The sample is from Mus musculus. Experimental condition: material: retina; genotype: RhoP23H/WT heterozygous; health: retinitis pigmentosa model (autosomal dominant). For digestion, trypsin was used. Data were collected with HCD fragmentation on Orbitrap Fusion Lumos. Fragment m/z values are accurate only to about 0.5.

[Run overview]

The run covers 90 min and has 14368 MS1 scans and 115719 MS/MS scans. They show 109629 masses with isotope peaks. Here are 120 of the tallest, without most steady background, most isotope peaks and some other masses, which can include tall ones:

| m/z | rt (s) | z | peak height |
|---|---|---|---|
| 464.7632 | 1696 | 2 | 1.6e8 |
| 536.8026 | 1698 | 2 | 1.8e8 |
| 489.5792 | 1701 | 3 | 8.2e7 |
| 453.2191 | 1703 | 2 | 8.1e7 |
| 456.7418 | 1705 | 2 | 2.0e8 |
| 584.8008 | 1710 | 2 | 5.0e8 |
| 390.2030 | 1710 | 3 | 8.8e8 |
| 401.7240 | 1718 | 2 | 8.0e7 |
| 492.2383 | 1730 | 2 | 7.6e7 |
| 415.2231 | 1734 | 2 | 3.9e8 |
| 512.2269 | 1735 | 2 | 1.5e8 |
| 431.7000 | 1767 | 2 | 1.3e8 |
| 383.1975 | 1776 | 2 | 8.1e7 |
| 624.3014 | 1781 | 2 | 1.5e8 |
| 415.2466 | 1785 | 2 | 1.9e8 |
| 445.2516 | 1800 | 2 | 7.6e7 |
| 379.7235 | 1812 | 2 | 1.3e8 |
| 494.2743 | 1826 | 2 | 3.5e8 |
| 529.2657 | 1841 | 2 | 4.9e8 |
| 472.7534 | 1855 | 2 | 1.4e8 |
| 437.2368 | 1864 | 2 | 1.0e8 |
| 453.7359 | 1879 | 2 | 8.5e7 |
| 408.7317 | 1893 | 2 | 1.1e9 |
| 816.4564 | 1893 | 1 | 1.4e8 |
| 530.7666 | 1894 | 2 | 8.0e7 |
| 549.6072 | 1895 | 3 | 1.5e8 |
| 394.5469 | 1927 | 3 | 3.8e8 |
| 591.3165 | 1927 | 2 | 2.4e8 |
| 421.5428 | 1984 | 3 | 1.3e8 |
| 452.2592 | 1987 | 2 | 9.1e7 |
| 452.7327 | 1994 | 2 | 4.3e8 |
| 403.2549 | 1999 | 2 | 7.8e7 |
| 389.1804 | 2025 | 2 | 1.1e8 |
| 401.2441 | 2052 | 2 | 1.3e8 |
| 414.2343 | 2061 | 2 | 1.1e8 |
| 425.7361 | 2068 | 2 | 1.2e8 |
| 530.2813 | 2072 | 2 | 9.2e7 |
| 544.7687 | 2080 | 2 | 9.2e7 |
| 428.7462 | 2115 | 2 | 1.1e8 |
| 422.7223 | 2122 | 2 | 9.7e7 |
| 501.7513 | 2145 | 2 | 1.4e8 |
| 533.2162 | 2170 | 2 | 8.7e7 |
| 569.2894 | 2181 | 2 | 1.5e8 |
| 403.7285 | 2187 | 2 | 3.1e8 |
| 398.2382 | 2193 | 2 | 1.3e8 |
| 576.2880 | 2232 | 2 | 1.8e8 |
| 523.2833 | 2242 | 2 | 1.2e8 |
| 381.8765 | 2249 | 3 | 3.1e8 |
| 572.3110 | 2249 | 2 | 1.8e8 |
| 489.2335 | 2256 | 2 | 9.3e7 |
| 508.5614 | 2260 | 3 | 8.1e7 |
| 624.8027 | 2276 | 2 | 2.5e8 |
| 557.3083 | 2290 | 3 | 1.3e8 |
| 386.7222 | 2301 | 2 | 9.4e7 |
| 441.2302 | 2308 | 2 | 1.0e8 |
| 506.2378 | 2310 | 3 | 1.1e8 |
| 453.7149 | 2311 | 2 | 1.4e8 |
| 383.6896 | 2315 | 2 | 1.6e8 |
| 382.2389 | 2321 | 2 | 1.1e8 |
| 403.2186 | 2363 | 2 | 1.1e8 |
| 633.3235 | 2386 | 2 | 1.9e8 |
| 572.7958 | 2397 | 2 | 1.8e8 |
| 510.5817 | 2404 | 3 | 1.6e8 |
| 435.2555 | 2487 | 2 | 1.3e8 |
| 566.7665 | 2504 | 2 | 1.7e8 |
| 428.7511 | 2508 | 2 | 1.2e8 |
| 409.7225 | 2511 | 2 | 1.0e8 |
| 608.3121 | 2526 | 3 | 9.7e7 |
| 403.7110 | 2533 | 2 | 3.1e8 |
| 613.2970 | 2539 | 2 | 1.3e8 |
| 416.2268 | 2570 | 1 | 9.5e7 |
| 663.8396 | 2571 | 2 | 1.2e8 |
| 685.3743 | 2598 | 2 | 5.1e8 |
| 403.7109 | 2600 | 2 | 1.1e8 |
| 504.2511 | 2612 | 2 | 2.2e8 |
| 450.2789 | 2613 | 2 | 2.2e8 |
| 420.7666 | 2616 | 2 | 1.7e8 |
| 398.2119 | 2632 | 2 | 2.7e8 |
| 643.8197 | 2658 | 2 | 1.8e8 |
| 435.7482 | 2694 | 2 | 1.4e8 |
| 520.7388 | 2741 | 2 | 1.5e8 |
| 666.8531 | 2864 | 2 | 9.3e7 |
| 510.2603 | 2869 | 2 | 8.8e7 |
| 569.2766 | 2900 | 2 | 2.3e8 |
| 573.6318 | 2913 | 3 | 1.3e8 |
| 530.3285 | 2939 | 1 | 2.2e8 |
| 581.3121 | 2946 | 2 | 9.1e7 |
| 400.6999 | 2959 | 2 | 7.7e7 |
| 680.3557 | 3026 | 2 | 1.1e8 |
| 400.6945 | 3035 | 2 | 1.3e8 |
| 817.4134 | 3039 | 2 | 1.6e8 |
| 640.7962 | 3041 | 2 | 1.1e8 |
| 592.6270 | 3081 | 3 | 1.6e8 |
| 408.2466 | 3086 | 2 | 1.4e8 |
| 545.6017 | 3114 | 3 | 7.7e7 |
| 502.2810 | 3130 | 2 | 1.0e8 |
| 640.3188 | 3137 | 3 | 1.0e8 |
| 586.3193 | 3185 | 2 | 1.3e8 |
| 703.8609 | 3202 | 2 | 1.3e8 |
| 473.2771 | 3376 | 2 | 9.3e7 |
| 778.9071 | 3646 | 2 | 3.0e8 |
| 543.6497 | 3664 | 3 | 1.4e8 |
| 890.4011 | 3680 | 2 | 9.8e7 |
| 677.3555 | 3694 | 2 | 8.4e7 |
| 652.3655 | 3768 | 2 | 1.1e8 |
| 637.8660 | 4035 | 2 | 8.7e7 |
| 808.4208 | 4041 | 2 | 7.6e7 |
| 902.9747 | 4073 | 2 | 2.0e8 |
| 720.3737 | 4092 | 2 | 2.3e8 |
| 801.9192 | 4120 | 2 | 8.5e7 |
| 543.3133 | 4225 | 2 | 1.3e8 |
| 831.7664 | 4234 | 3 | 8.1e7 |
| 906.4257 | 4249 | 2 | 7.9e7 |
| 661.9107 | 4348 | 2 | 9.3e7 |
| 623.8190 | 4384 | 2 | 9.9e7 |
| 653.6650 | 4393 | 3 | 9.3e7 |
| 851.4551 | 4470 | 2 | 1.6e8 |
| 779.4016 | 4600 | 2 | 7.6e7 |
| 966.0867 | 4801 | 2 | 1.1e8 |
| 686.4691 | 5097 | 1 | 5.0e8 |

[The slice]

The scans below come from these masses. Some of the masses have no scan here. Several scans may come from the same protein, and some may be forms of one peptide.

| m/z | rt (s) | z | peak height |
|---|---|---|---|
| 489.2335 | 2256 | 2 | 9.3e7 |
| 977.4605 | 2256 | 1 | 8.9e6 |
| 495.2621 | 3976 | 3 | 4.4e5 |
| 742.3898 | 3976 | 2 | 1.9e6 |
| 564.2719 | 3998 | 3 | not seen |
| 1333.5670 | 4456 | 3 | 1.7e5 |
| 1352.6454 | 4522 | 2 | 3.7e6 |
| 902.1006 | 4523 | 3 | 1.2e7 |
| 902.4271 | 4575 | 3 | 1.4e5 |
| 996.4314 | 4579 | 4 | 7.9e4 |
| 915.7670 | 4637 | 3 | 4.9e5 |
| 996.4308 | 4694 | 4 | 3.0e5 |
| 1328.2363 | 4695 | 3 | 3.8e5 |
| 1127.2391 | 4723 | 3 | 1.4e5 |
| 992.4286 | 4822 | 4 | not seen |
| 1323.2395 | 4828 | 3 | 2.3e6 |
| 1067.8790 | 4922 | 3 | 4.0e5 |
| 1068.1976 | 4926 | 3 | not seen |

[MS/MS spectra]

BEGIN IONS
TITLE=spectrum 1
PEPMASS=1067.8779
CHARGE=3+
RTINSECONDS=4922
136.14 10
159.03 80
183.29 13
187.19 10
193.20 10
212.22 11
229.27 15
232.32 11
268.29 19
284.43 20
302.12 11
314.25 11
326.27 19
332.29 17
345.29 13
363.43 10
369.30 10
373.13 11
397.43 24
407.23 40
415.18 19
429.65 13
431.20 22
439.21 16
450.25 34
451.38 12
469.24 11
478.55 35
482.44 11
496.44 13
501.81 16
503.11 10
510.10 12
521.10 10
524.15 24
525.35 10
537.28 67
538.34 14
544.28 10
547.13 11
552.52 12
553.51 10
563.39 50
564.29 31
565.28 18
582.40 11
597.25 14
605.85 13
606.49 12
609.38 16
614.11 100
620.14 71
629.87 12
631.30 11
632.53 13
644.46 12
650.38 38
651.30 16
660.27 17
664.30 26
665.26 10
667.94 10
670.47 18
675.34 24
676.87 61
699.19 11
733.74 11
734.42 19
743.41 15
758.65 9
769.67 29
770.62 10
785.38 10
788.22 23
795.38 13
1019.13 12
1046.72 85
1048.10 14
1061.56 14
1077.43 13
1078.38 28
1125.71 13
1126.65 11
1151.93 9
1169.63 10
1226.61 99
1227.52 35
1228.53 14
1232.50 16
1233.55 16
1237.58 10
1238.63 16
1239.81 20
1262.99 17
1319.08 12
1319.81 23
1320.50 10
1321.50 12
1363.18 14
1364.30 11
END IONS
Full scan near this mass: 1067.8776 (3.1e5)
Peak labels: 136.14 imm(Y), 159.03 imm(W), 345.29 y_3, 407.23 b_3, 547.13 b_5-H2O, 614.11 y_11^2, 660.27 b_6-H2O, 675.34 y_6, 1169.63 y_21^2, 1226.61 y_11, 1227.52 y_11 M+1, 1262.99 y_23^2, 1319.08 y_24^2
Peptide: GYWASLDASTQTTHELTIPNNLIGC(+57.02)IIGR
Probability: 90%

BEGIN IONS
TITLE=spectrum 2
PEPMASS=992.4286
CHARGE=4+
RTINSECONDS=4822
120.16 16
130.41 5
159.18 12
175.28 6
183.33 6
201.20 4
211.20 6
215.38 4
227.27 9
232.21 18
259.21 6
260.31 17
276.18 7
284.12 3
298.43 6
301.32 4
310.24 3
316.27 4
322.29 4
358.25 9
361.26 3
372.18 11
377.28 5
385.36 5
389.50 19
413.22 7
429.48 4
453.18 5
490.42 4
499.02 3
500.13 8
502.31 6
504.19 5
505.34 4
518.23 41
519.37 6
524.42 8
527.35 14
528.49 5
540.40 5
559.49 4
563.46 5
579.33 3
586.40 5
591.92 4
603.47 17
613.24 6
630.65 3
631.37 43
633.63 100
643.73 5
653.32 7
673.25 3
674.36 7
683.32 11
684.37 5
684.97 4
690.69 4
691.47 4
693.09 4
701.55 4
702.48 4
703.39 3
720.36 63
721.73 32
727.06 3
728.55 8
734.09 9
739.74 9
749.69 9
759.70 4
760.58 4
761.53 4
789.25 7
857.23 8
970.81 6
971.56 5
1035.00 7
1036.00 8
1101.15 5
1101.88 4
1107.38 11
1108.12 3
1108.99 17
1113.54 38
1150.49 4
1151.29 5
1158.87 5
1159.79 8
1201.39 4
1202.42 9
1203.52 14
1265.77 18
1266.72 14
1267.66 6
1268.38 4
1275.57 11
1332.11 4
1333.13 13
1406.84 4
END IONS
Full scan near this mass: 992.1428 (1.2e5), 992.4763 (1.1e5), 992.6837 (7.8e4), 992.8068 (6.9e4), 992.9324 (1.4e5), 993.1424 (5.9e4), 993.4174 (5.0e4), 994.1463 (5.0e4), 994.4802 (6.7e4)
Peak labels: 120.16 imm(F), 159.18 imm(W), 175.28 y_1, 227.27 y_3^2, 232.21 a_2, 260.31 b_2, 322.29 y_2, 453.18 y_3, 518.23 b_4, 519.37 b_4 M+1, 524.42 y_4, 631.37 b_5, 720.36 y_6, 728.55 b_6, 734.09 y_12^2, 739.74 y_19^3, 857.23 b_7 or y_7, 1035.00 y_18^2, 1108.99 y_19^2, 1202.42 y_21^2, 1265.77 y_23-H2O^2, 1332.11 y_24^2
Peptide: C(+57.02)VEELPEWNFDGSSTFQSEGSNSDMYLHPVAMFR
Probability: 99%

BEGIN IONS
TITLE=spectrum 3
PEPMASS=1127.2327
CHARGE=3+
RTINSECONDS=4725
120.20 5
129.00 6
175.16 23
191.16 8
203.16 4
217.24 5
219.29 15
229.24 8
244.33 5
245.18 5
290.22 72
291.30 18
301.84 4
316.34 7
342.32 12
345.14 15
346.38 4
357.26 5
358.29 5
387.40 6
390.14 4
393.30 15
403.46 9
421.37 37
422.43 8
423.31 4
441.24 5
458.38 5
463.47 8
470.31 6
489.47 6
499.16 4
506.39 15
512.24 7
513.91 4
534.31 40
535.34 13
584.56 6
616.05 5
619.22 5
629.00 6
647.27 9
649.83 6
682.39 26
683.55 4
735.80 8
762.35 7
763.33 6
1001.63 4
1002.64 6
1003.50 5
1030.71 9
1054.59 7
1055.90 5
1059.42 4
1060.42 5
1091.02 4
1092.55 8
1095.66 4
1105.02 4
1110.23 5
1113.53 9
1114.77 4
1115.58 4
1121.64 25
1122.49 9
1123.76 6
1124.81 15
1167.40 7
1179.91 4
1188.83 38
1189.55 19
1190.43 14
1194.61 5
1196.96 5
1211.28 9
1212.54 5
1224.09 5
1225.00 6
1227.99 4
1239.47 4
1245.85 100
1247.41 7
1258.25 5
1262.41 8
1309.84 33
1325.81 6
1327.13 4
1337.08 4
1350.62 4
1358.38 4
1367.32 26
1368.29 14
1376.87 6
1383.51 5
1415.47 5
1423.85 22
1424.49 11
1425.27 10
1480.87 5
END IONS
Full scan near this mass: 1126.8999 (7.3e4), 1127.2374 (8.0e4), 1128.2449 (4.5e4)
Peak labels: 120.20 imm(F), 175.16 y_1, 191.16 a_2, 219.29 b_2, 290.22 b_3, 393.30 a_4, 421.37 b_4, 422.43 b_4 M+1, 470.31 y_4-H2O, 506.39 a_5, 534.31 b_5, 535.34 b_5 M+1, 647.27 b_6, 682.39 y_6, 683.55 y_6 M+1, 735.80 y_14^2, 762.35 b_7, 1002.64 y_19^2, 1121.64 precursor-H2O^3, 1124.81 y_21^2, 1188.83 y_22^2, 1245.85 y_23^2, 1309.84 y_24^2, 1367.32 y_25^2, 1376.87 b_12, 1423.85 y_26^2
Peptide: AFAMIIDKLEEDIN(+0.98)SSMTNSTAASRPPVTLR
Probability: 65%
Close rivals: AFAMIIDKLEEDINSSMTN(+0.98)STAASRPPVTLR 20%
The peaks do not settle the modification site.

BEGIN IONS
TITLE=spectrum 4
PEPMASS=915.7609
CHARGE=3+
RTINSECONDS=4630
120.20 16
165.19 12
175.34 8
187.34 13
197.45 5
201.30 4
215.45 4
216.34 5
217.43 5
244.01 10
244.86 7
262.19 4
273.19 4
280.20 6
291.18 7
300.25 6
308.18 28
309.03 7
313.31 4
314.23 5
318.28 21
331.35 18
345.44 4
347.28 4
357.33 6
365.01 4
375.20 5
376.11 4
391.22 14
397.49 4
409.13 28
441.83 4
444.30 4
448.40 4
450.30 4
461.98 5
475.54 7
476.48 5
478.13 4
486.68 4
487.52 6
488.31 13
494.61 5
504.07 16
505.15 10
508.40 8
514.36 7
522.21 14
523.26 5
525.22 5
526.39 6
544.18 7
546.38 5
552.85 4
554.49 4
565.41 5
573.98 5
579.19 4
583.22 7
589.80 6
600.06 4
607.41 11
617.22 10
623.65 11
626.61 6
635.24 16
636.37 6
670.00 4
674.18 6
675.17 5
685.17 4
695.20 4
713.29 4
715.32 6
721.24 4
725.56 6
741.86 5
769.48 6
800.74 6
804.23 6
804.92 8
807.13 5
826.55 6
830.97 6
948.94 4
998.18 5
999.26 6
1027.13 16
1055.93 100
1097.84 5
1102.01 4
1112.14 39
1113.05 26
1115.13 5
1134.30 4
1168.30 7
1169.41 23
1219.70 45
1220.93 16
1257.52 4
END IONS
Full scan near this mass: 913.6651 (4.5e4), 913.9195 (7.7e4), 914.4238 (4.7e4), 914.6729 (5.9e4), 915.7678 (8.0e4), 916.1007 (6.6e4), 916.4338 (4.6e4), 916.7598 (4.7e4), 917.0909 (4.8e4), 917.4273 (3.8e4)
Peak labels: nothing assigned
Peptide: not identified

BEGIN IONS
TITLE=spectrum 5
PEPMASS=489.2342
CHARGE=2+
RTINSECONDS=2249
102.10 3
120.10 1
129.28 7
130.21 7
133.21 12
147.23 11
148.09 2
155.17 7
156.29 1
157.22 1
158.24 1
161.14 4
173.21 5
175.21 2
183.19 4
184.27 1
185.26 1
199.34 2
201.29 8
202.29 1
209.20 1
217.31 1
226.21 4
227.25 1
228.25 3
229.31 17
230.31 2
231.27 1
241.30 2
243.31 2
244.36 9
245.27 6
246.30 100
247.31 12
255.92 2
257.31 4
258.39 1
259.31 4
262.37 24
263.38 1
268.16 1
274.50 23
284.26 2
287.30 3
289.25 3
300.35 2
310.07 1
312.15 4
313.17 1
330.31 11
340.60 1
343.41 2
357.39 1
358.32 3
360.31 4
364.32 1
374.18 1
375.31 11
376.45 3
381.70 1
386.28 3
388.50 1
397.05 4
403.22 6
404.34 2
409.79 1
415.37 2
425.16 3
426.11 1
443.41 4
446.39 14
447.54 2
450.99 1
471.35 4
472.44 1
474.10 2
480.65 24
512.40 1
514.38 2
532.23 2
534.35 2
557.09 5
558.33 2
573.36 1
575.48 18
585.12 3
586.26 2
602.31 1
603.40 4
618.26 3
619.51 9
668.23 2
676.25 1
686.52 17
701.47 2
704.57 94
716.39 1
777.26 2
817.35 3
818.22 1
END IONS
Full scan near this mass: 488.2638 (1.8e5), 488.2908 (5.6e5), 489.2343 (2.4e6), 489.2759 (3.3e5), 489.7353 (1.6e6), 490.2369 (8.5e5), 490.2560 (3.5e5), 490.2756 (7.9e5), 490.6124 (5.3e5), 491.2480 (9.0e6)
Peak labels: 129.28 y_1-H2O, 133.21 a_1, 147.23 y_1, 244.36 y_2-H2O, 246.30 a_2, 262.37 y_2, 274.50 b_2, 358.32 y_3-NH3, 375.31 y_3 or a_3, 403.22 b_3, 404.34 b_3 M+1, 446.39 y_4, 447.54 y_4 M+1, 480.65 precursor-H2O^2, 532.23 b_4, 575.48 y_5, 603.40 b_5, 686.52 y_6-H2O, 704.57 y_6
Peptide: C(+57.02)IEEAIDK
Probability: 99%

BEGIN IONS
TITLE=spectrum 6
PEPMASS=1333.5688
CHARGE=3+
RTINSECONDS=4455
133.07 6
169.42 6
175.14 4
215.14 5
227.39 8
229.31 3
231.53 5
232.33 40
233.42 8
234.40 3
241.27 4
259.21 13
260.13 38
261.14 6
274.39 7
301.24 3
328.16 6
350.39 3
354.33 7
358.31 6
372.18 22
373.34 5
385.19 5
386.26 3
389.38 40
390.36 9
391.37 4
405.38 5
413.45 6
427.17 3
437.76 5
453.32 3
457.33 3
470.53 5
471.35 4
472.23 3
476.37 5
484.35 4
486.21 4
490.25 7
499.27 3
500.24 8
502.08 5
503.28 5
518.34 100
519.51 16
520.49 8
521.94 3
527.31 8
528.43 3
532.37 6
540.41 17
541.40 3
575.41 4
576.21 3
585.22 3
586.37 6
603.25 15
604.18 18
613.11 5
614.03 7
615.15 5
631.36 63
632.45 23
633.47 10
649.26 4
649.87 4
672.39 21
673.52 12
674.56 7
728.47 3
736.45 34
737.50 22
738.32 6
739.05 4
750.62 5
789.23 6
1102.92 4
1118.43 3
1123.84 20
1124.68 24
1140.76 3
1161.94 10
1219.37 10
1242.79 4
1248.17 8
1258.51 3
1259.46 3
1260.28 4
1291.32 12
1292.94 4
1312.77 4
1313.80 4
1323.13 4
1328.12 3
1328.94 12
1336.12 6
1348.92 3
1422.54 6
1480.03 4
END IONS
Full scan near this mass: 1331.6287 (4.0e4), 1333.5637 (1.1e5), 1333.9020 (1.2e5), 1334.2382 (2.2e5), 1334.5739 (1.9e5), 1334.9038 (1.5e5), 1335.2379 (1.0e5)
Relative to scan 2, the neutral mass is about 32.00 Da heavier. The peaks in common include that scan's b_2, b_4, b_5, b_6 and y_1. Shifted by that mass, divided by the ion's charge: that scan's y_19^2 to 1124.68.
Peak labels: 175.14 y_1, 232.33 a_2, 260.13 b_2, 372.18 b_3-NH3, 373.34 b_3-NH3 M+1, 389.38 b_3, 390.36 b_3 M+1, 500.24 b_4-H2O, 518.34 b_4, 519.51 b_4 M+1, 540.41 y_4, 541.40 y_4 M+1, 575.41 y_9^2, 631.36 b_5, 632.45 b_5 M+1, 728.47 b_6, 736.45 y_6, 1123.84 y_29^3, 1124.68 y_19^2
Peptide: C(+57.02)VEELPEWNFDGSSTFQSEGSNSDM(+15.99)YLHPVAM(+15.99)FR
Probability: 90%

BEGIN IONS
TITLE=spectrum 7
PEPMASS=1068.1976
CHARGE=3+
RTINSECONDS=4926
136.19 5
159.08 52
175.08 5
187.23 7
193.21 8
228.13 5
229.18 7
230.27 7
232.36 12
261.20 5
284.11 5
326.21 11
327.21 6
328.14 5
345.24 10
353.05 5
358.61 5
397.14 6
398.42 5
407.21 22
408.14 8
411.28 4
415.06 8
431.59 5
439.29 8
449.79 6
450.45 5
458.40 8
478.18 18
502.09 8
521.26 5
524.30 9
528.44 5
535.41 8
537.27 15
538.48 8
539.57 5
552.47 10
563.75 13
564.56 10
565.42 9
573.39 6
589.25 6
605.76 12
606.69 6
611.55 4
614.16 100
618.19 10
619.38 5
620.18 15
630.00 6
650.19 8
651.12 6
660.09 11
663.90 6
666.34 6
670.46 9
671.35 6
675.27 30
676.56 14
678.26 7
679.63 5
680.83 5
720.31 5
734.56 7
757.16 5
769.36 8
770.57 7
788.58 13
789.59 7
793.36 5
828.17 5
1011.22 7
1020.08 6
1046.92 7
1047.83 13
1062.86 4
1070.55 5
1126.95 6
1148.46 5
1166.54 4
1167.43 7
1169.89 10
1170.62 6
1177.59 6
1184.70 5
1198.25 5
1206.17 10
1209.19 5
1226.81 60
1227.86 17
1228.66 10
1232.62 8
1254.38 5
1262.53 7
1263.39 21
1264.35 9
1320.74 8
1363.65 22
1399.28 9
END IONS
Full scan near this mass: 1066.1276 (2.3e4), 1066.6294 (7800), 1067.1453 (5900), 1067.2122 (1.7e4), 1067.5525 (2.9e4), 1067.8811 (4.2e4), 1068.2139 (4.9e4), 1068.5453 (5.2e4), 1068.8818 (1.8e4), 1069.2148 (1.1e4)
Compared with scan 1, this peptide measures about 0.96 Da heavier. The peaks in common include scan 1's b_3, y_3, y_6, y_11, y_11^2, y_21^2 and y_23^2.
Peak labels: 136.19 imm(Y), 159.08 imm(W), 175.08 y_1, 193.21 a_2, 232.36 y_2, 345.24 y_3, 407.21 b_3, 408.14 b_3 M+1, 458.40 y_4, 478.18 b_4, 537.27 a_5, 614.16 y_11^2, 618.19 y_5, 619.38 y_5 M+1, 670.46 y_12^2, 675.27 y_6, 678.26 b_6, 788.58 y_7, 789.59 y_7 M+1, 793.36 b_7, 1169.89 y_21^2, 1226.81 y_11, 1227.86 y_11 M+1, 1263.39 y_23^2, 1363.65 y_25^2
Peptide: GYWASLDASTQ(+0.98)TTHELTIPNNLIGC(+57.02)IIGR
Probability: 65%
Close rivals: GYWASLDASTQTTHELTIPNNLIGC(+57.02)IIGR with an M+1 precursor 10%; GYWASLDASTQTTHELTIPNN(+0.98)LIGC(+57.02)IIGR 5%; GYWASLDASTQTTHELTIPN(+0.98)NLIGC(+57.02)IIGR 5%

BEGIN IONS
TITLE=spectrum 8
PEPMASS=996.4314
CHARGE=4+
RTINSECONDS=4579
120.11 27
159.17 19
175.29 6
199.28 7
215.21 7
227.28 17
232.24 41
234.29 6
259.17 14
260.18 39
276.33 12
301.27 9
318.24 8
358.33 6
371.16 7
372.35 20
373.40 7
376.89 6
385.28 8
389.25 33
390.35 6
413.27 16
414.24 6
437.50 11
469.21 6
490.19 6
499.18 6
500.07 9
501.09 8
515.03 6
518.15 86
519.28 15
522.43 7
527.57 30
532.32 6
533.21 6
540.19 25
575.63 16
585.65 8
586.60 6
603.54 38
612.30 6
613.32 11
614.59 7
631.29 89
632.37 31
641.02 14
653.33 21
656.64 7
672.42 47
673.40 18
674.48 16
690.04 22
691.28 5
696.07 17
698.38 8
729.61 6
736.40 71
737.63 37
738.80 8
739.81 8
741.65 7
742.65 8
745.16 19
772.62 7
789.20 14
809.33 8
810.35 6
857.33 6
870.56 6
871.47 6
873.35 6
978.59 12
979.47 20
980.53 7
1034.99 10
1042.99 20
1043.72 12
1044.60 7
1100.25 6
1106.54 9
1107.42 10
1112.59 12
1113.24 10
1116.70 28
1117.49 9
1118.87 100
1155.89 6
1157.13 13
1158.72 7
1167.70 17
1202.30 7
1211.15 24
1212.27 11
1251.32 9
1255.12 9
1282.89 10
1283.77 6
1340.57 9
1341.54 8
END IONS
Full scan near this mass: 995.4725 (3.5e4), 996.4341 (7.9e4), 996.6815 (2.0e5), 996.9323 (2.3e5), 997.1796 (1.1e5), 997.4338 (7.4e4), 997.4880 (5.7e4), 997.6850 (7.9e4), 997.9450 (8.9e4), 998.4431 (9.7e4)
Against scan 6, the neutral mass is about 15.99 Da lighter. Recurring here: that scan's b_2, b_3, b_4, b_5, y_1, y_4 and y_6. Moved by the same mass, divided by the ion's charge: scan 6's y_19^2 to 1116.70.
Peak labels: 120.11 imm(F), 159.17 imm(W), 175.29 y_1, 232.24 a_2, 260.18 b_2, 371.16 b_3-H2O, 389.25 b_3, 390.35 b_3 M+1, 437.50 y_7^2, 469.21 y_3, 518.15 b_4, 519.28 b_4 M+1, 540.19 y_4, 613.32 b_5-H2O, 631.29 b_5, 632.37 b_5 M+1, 641.02 y_10^2, 698.38 y_11^2, 736.40 y_6, 857.33 b_7, 873.35 y_7, 1042.99 y_18^2 or y_27^3, 1113.24 b_19-H2O^2, 1116.70 y_19^2, 1251.32 b_22^2, 1282.89 y_23^2, 1340.57 y_24^2
Peptide: C(+57.02)VEELPEWNFDGSSTFQSEGSNSDMYLHPVAM(+15.99)FR
Probability: 99%

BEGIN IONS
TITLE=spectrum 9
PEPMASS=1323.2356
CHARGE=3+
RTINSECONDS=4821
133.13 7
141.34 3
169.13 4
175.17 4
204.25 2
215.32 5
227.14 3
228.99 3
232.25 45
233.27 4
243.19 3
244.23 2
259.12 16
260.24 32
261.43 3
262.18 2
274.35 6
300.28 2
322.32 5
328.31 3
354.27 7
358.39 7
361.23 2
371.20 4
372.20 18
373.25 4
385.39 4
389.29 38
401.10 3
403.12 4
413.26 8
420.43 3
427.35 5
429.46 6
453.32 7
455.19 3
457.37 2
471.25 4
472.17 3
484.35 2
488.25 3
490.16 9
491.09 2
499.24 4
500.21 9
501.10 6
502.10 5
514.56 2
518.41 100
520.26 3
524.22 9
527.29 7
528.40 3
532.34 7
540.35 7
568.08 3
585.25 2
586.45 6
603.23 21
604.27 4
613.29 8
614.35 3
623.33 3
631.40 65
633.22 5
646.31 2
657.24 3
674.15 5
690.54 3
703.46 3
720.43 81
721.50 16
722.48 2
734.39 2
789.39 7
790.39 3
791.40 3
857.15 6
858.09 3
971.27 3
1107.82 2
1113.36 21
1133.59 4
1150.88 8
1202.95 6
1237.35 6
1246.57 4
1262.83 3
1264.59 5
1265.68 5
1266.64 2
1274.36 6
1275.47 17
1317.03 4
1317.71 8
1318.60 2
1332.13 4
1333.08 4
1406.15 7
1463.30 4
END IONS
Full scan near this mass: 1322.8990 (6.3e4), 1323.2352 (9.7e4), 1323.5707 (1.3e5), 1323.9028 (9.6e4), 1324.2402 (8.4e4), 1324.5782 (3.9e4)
Peak labels: 133.13 a_1, 175.17 y_1, 232.25 a_2, 260.24 b_2, 322.32 y_2, 361.23 a_3, 371.20 b_3-H2O, 372.20 b_3-NH3, 373.25 b_3-NH3 M+1, 389.29 b_3, 453.32 y_3, 500.21 b_4-H2O, 518.41 b_4, 524.22 y_4, 631.40 b_5, 703.46 y_6-NH3, 720.43 y_6, 721.50 y_6 M+1, 1113.36 y_29^3 or b_19-H2O^2, 1275.47 y_23^2, 1463.30 y_26^2
Peptide: C(+57.02)VEELPEWNFDGSSTFQSEGSN(+0.98)SDMYLHPVAMFR
Probability: 50%
Close rivals: C(+57.02)VEELPEWNFDGSSTFQ(+0.98)SEGSNSDMYLHPVAMFR 15%; something unlisted 35%
The peaks do not settle the modification site.

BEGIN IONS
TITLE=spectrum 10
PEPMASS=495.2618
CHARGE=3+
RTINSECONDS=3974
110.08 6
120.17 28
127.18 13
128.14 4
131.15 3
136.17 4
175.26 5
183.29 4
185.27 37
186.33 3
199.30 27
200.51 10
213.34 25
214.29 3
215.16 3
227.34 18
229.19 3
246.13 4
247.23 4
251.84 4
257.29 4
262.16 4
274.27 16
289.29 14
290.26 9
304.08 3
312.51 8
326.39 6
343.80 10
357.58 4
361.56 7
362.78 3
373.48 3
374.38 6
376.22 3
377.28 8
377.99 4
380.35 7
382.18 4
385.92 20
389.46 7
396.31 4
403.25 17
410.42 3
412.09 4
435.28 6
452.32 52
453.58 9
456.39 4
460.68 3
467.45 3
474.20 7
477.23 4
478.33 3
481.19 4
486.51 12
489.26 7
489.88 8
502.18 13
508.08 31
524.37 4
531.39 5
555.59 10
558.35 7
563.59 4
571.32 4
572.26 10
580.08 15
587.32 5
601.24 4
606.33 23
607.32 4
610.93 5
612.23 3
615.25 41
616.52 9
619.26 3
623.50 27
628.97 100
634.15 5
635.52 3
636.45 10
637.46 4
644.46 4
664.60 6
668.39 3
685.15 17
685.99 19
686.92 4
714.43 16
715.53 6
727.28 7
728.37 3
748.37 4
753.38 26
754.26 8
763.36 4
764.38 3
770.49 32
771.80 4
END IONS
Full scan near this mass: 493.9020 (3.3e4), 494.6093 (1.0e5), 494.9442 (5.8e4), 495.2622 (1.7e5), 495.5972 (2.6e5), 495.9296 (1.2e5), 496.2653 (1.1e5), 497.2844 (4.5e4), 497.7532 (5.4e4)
Peak labels: 120.17 imm(F), 136.17 imm(Y), 175.26 y_1, 185.27 a_2, 213.34 b_2, 289.29 y_2, 326.39 b_3, 385.92 y_5^2, 452.32 y_3, 486.51 b_4, 508.08 b_8-H2O^2, 580.08 y_8^2, 606.33 y_4-NH3, 607.32 y_4-NH3 M+1, 615.25 b_5, 623.50 y_4, 636.45 y_9^2, 685.99 y_10^2, 714.43 b_6, 715.53 b_6 M+1, 770.49 y_5
Peptide: LVLC(+57.02)EVFK(+43.01)YNR
Probability: 90%

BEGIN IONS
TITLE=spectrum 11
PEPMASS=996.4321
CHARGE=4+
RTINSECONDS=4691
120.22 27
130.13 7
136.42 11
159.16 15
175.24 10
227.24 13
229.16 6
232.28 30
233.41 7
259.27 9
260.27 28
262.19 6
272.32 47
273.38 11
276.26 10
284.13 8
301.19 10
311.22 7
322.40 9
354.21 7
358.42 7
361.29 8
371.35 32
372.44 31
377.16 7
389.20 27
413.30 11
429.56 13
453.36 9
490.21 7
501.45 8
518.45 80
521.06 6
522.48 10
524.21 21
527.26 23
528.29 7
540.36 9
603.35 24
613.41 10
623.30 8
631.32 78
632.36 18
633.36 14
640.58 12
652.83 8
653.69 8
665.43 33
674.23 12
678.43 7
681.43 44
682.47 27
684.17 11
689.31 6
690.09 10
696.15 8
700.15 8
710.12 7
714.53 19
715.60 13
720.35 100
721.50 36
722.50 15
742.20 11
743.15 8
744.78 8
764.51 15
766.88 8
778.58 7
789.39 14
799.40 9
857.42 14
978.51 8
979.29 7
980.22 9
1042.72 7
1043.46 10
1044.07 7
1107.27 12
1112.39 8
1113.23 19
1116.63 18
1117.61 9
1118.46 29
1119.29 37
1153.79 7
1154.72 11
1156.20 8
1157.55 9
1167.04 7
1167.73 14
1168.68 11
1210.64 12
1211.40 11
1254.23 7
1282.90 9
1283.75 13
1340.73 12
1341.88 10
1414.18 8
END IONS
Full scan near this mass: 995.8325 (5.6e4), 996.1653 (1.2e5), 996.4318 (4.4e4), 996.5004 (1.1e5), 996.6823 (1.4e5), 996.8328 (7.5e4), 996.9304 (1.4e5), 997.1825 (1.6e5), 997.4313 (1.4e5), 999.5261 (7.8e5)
The same precursor as scan 8, but 2 min later. A modification may sit on another residue here, which would move the fragments between the two sites. Recurring here: scan 8's b_2, b_3, b_4, b_5, y_1 and y_23^2.
Peak labels: 120.22 imm(F), 159.16 imm(W), 175.24 y_1, 227.24 y_3^2, 232.28 a_2, 260.27 b_2, 322.40 y_2, 389.20 b_3, 429.56 y_7^2 or b_7^2, 453.36 y_3, 490.21 a_4, 518.45 b_4, 524.21 y_4, 603.35 a_5, 613.41 b_5-H2O, 623.30 y_5, 631.32 b_5, 632.36 b_5 M+1, 720.35 y_6, 721.50 y_6 M+1, 778.58 y_20^3, 857.42 y_7 or b_7, 1043.46 b_8, 1113.23 b_19-H2O^2, 1116.63 y_19^2 or y_9-NH3, 1118.46 y_29^3, 1156.20 y_30^3, 1157.55 b_9, 1167.04 y_20^2, 1210.64 y_21^2, 1254.23 y_22^2, 1282.90 y_23^2
Peptide: C(+57.02)VEELPEWNFDGSSTFQSEGSNSDM(+15.99)YLHPVAMFR
Probability: 99%

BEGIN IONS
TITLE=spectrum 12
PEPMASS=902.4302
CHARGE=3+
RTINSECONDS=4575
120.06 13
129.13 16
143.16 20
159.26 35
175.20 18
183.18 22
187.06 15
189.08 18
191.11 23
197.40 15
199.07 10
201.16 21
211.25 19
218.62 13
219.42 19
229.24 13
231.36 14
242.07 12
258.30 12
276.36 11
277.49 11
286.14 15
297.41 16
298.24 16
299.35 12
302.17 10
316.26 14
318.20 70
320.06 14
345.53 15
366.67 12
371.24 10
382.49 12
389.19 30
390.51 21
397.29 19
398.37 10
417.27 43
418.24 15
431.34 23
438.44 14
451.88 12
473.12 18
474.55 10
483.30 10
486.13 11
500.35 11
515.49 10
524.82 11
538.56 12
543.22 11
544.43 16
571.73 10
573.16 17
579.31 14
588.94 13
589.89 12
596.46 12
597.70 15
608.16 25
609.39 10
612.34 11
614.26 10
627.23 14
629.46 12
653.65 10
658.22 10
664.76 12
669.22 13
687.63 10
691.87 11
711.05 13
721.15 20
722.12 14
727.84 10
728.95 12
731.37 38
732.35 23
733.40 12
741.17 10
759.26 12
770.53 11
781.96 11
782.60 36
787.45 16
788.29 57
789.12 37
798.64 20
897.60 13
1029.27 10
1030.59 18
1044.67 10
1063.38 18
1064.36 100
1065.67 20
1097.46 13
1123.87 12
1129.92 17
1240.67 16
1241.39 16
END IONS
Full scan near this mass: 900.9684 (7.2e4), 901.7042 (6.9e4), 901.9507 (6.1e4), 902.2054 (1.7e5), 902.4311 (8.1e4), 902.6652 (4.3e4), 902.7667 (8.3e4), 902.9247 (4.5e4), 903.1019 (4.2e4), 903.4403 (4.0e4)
Peak labels: 120.06 imm(F), 159.26 imm(W), 175.20 y_1, 731.37 y_6, 732.35 y_6 M+1, 788.29 y_7, 789.12 y_7 M+1
Peptide: ITGTNAEVMPAQWEFQIGPC(+57.02)EGIR with an M+1 precursor
Probability: 15%
Close rivals: ITGTNAEVMPAQWEFQ(+0.98)IGPC(+57.02)EGIR 10%; ITGTNAEVMPAQ(+0.98)WEFQIGPC(+57.02)EGIR 10%; something unlisted 65%

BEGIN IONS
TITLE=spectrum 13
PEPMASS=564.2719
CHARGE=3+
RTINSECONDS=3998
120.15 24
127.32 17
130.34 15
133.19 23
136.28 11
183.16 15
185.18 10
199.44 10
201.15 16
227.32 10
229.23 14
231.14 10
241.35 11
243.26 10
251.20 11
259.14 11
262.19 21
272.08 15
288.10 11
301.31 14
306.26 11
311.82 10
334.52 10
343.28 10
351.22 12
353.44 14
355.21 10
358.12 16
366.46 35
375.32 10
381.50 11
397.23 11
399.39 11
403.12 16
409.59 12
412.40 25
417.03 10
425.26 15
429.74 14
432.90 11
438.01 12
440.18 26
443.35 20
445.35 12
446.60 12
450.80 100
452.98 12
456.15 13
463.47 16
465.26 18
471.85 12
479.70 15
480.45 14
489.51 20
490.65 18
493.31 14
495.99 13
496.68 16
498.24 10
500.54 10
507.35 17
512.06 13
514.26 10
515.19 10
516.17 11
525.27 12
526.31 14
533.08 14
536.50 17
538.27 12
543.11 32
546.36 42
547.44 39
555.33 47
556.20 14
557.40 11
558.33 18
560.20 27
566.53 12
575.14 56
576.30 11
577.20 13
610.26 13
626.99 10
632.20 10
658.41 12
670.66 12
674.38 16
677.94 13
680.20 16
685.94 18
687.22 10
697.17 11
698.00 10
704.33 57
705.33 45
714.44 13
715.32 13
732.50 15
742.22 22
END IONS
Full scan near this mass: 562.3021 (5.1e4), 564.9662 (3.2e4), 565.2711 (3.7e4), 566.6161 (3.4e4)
Compared with scan 5, this peptide measures about 713.34 Da heavier. Recurring here: that scan's y_2, y_5 and y_6.
Peak labels: 259.14 b_2, 262.19 y_2, 375.32 y_3, 543.11 b_5, 575.14 y_5, 576.30 y_5 M+1, 704.33 y_6, 715.32 b_12^2
Peptide: EENGLK(+43.01)C(+57.02)IEEAIDK
Probability: 90%

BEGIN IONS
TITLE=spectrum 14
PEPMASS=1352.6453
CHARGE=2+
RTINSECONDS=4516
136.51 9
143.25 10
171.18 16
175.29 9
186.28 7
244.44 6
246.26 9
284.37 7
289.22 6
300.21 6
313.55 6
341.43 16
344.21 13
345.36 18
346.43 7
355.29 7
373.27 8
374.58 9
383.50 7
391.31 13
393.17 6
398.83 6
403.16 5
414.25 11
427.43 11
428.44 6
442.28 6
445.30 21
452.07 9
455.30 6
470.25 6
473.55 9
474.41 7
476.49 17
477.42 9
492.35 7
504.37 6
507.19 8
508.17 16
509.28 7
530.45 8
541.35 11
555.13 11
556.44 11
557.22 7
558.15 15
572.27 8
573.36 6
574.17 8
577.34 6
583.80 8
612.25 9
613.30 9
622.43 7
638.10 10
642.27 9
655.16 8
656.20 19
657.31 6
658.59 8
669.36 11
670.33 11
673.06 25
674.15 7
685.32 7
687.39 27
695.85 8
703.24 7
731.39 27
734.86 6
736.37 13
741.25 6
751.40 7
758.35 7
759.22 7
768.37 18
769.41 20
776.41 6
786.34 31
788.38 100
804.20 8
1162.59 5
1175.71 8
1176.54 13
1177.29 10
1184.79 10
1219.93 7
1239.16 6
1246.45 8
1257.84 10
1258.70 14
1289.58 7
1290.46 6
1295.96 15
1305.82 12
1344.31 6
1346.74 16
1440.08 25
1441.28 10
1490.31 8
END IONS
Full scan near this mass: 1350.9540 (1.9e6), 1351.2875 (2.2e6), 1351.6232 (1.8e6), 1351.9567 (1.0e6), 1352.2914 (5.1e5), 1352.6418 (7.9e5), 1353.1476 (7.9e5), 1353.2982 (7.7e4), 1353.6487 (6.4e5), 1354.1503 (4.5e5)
Peak labels: 175.29 y_1, 345.36 y_3, 355.29 b_4-H2O, 373.27 b_4, 470.25 b_5-NH3, 530.45 a_6, 541.35 b_6-NH3, 558.15 b_6, 669.36 b_7-H2O, 687.39 b_7, 731.39 y_6, 758.35 a_8, 768.37 b_8-H2O, 769.41 b_8-NH3, 786.34 b_8, 788.38 y_7, 1176.54 y_10, 1305.82 y_11
Peptide: ITGTNAEVMPAQWEFQIGPC(+57.02)EGIR
Probability: 99%

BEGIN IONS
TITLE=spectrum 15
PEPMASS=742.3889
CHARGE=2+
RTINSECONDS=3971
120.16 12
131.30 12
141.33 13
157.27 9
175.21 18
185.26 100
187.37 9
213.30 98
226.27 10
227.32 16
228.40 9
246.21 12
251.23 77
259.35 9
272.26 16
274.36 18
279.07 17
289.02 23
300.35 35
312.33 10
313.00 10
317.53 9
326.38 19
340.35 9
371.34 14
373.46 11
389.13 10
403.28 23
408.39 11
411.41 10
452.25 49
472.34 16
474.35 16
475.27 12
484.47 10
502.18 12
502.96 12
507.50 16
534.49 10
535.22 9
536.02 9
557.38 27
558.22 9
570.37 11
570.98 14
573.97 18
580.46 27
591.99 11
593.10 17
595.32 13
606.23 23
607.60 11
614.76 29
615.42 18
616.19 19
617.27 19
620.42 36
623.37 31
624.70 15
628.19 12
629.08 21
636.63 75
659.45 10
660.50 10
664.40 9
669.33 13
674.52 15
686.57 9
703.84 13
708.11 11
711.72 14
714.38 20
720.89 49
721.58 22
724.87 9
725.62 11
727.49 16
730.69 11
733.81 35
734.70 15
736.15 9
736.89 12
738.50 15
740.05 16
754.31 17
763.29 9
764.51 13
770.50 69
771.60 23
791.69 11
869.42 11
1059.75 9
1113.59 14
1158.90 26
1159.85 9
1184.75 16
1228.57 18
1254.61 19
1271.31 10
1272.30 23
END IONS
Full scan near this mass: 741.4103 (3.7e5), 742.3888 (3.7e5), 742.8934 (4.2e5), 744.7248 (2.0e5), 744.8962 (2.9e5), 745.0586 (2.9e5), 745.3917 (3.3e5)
The same neutral mass as scan 10, in a different charge state and at about the same time. Recurring here: scan 10's b_5, b_6, y_1, y_2, y_3, y_4, y_5 and y_9^2.
Peak labels: 120.16 imm(F), 175.21 y_1, 185.26 a_2, 213.30 b_2, 289.02 y_2, 326.38 b_3, 452.25 y_3, 615.42 b_5, 623.37 y_4, 636.63 y_9^2, 714.38 b_6, 733.81 precursor-H2O^2, 770.50 y_5, 771.60 y_5 M+1, 869.42 y_6
Peptide: LVLC(+57.02)EVFK(+43.01)YNR
Probability: 90%

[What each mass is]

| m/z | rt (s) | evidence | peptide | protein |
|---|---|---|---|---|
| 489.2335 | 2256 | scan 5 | C(+57.02)IEEAIDK | Glul |
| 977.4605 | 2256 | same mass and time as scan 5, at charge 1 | C(+57.02)IEEAIDK | Glul |
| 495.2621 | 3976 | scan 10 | LVLC(+57.02)EVFK(+43.01)YNR | Glul |
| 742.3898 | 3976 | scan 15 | LVLC(+57.02)EVFK(+43.01)YNR | Glul |
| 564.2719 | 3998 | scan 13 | EENGLK(+43.01)C(+57.02)IEEAIDK | Glul |
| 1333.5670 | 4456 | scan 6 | C(+57.02)VEELPEWNFDGSSTFQSEGSNSDM(+15.99)YLHPVAM(+15.99)FR | Glul |
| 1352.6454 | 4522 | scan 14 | ITGTNAEVMPAQWEFQIGPC(+57.02)EGIR | Glul |
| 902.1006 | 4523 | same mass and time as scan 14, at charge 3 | ITGTNAEVMPAQWEFQIGPC(+57.02)EGIR | Glul |
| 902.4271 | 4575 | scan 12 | ITGTNAEVMPAQWEFQIGPC(+57.02)EGIR with an M+1 precursor (only a guess) | Glul, if the peptide is right |
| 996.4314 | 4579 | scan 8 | C(+57.02)VEELPEWNFDGSSTFQSEGSNSDMYLHPVAM(+15.99)FR | Glul |
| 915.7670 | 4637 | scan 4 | no label | - |
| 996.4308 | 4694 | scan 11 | C(+57.02)VEELPEWNFDGSSTFQSEGSNSDM(+15.99)YLHPVAMFR | Glul |
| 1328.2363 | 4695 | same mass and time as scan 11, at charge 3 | C(+57.02)VEELPEWNFDGSSTFQSEGSNSDM(+15.99)YLHPVAMFR | Glul |
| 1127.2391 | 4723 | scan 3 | AFAMIIDKLEEDIN(+0.98)SSMTNSTAASRPPVTLR (site uncertain) | Pcbp1 |
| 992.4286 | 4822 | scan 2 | C(+57.02)VEELPEWNFDGSSTFQSEGSNSDMYLHPVAMFR | Glul |
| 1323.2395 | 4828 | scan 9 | C(+57.02)VEELPEWNFDGSSTFQSEGSN(+0.98)SDMYLHPVAMFR (only a guess) | Glul, if the peptide is right |
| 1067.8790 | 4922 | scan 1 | GYWASLDASTQTTHELTIPNNLIGC(+57.02)IIGR | Pcbp1 |
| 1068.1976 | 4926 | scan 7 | GYWASLDASTQ(+0.98)TTHELTIPNNLIGC(+57.02)IIGR (modification uncertain) | Pcbp1 |

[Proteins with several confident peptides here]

- Scans 1, 3 and 7: 2 peptides of Poly(rC)-binding protein 1 (Pcbp1, P60335). These scans cover residues 71-101 and 269-297 of its 356 residues.
- Scans 2, 5, 6, 8, 10, 11, 13, 14 and 15: 5 peptides of Glutamine synthetase (Glul, P15105). These scans cover residues 53-86, 96-106, 190-213 and 263-276 of its 373 residues. Scans 9 and 12 may belong here too.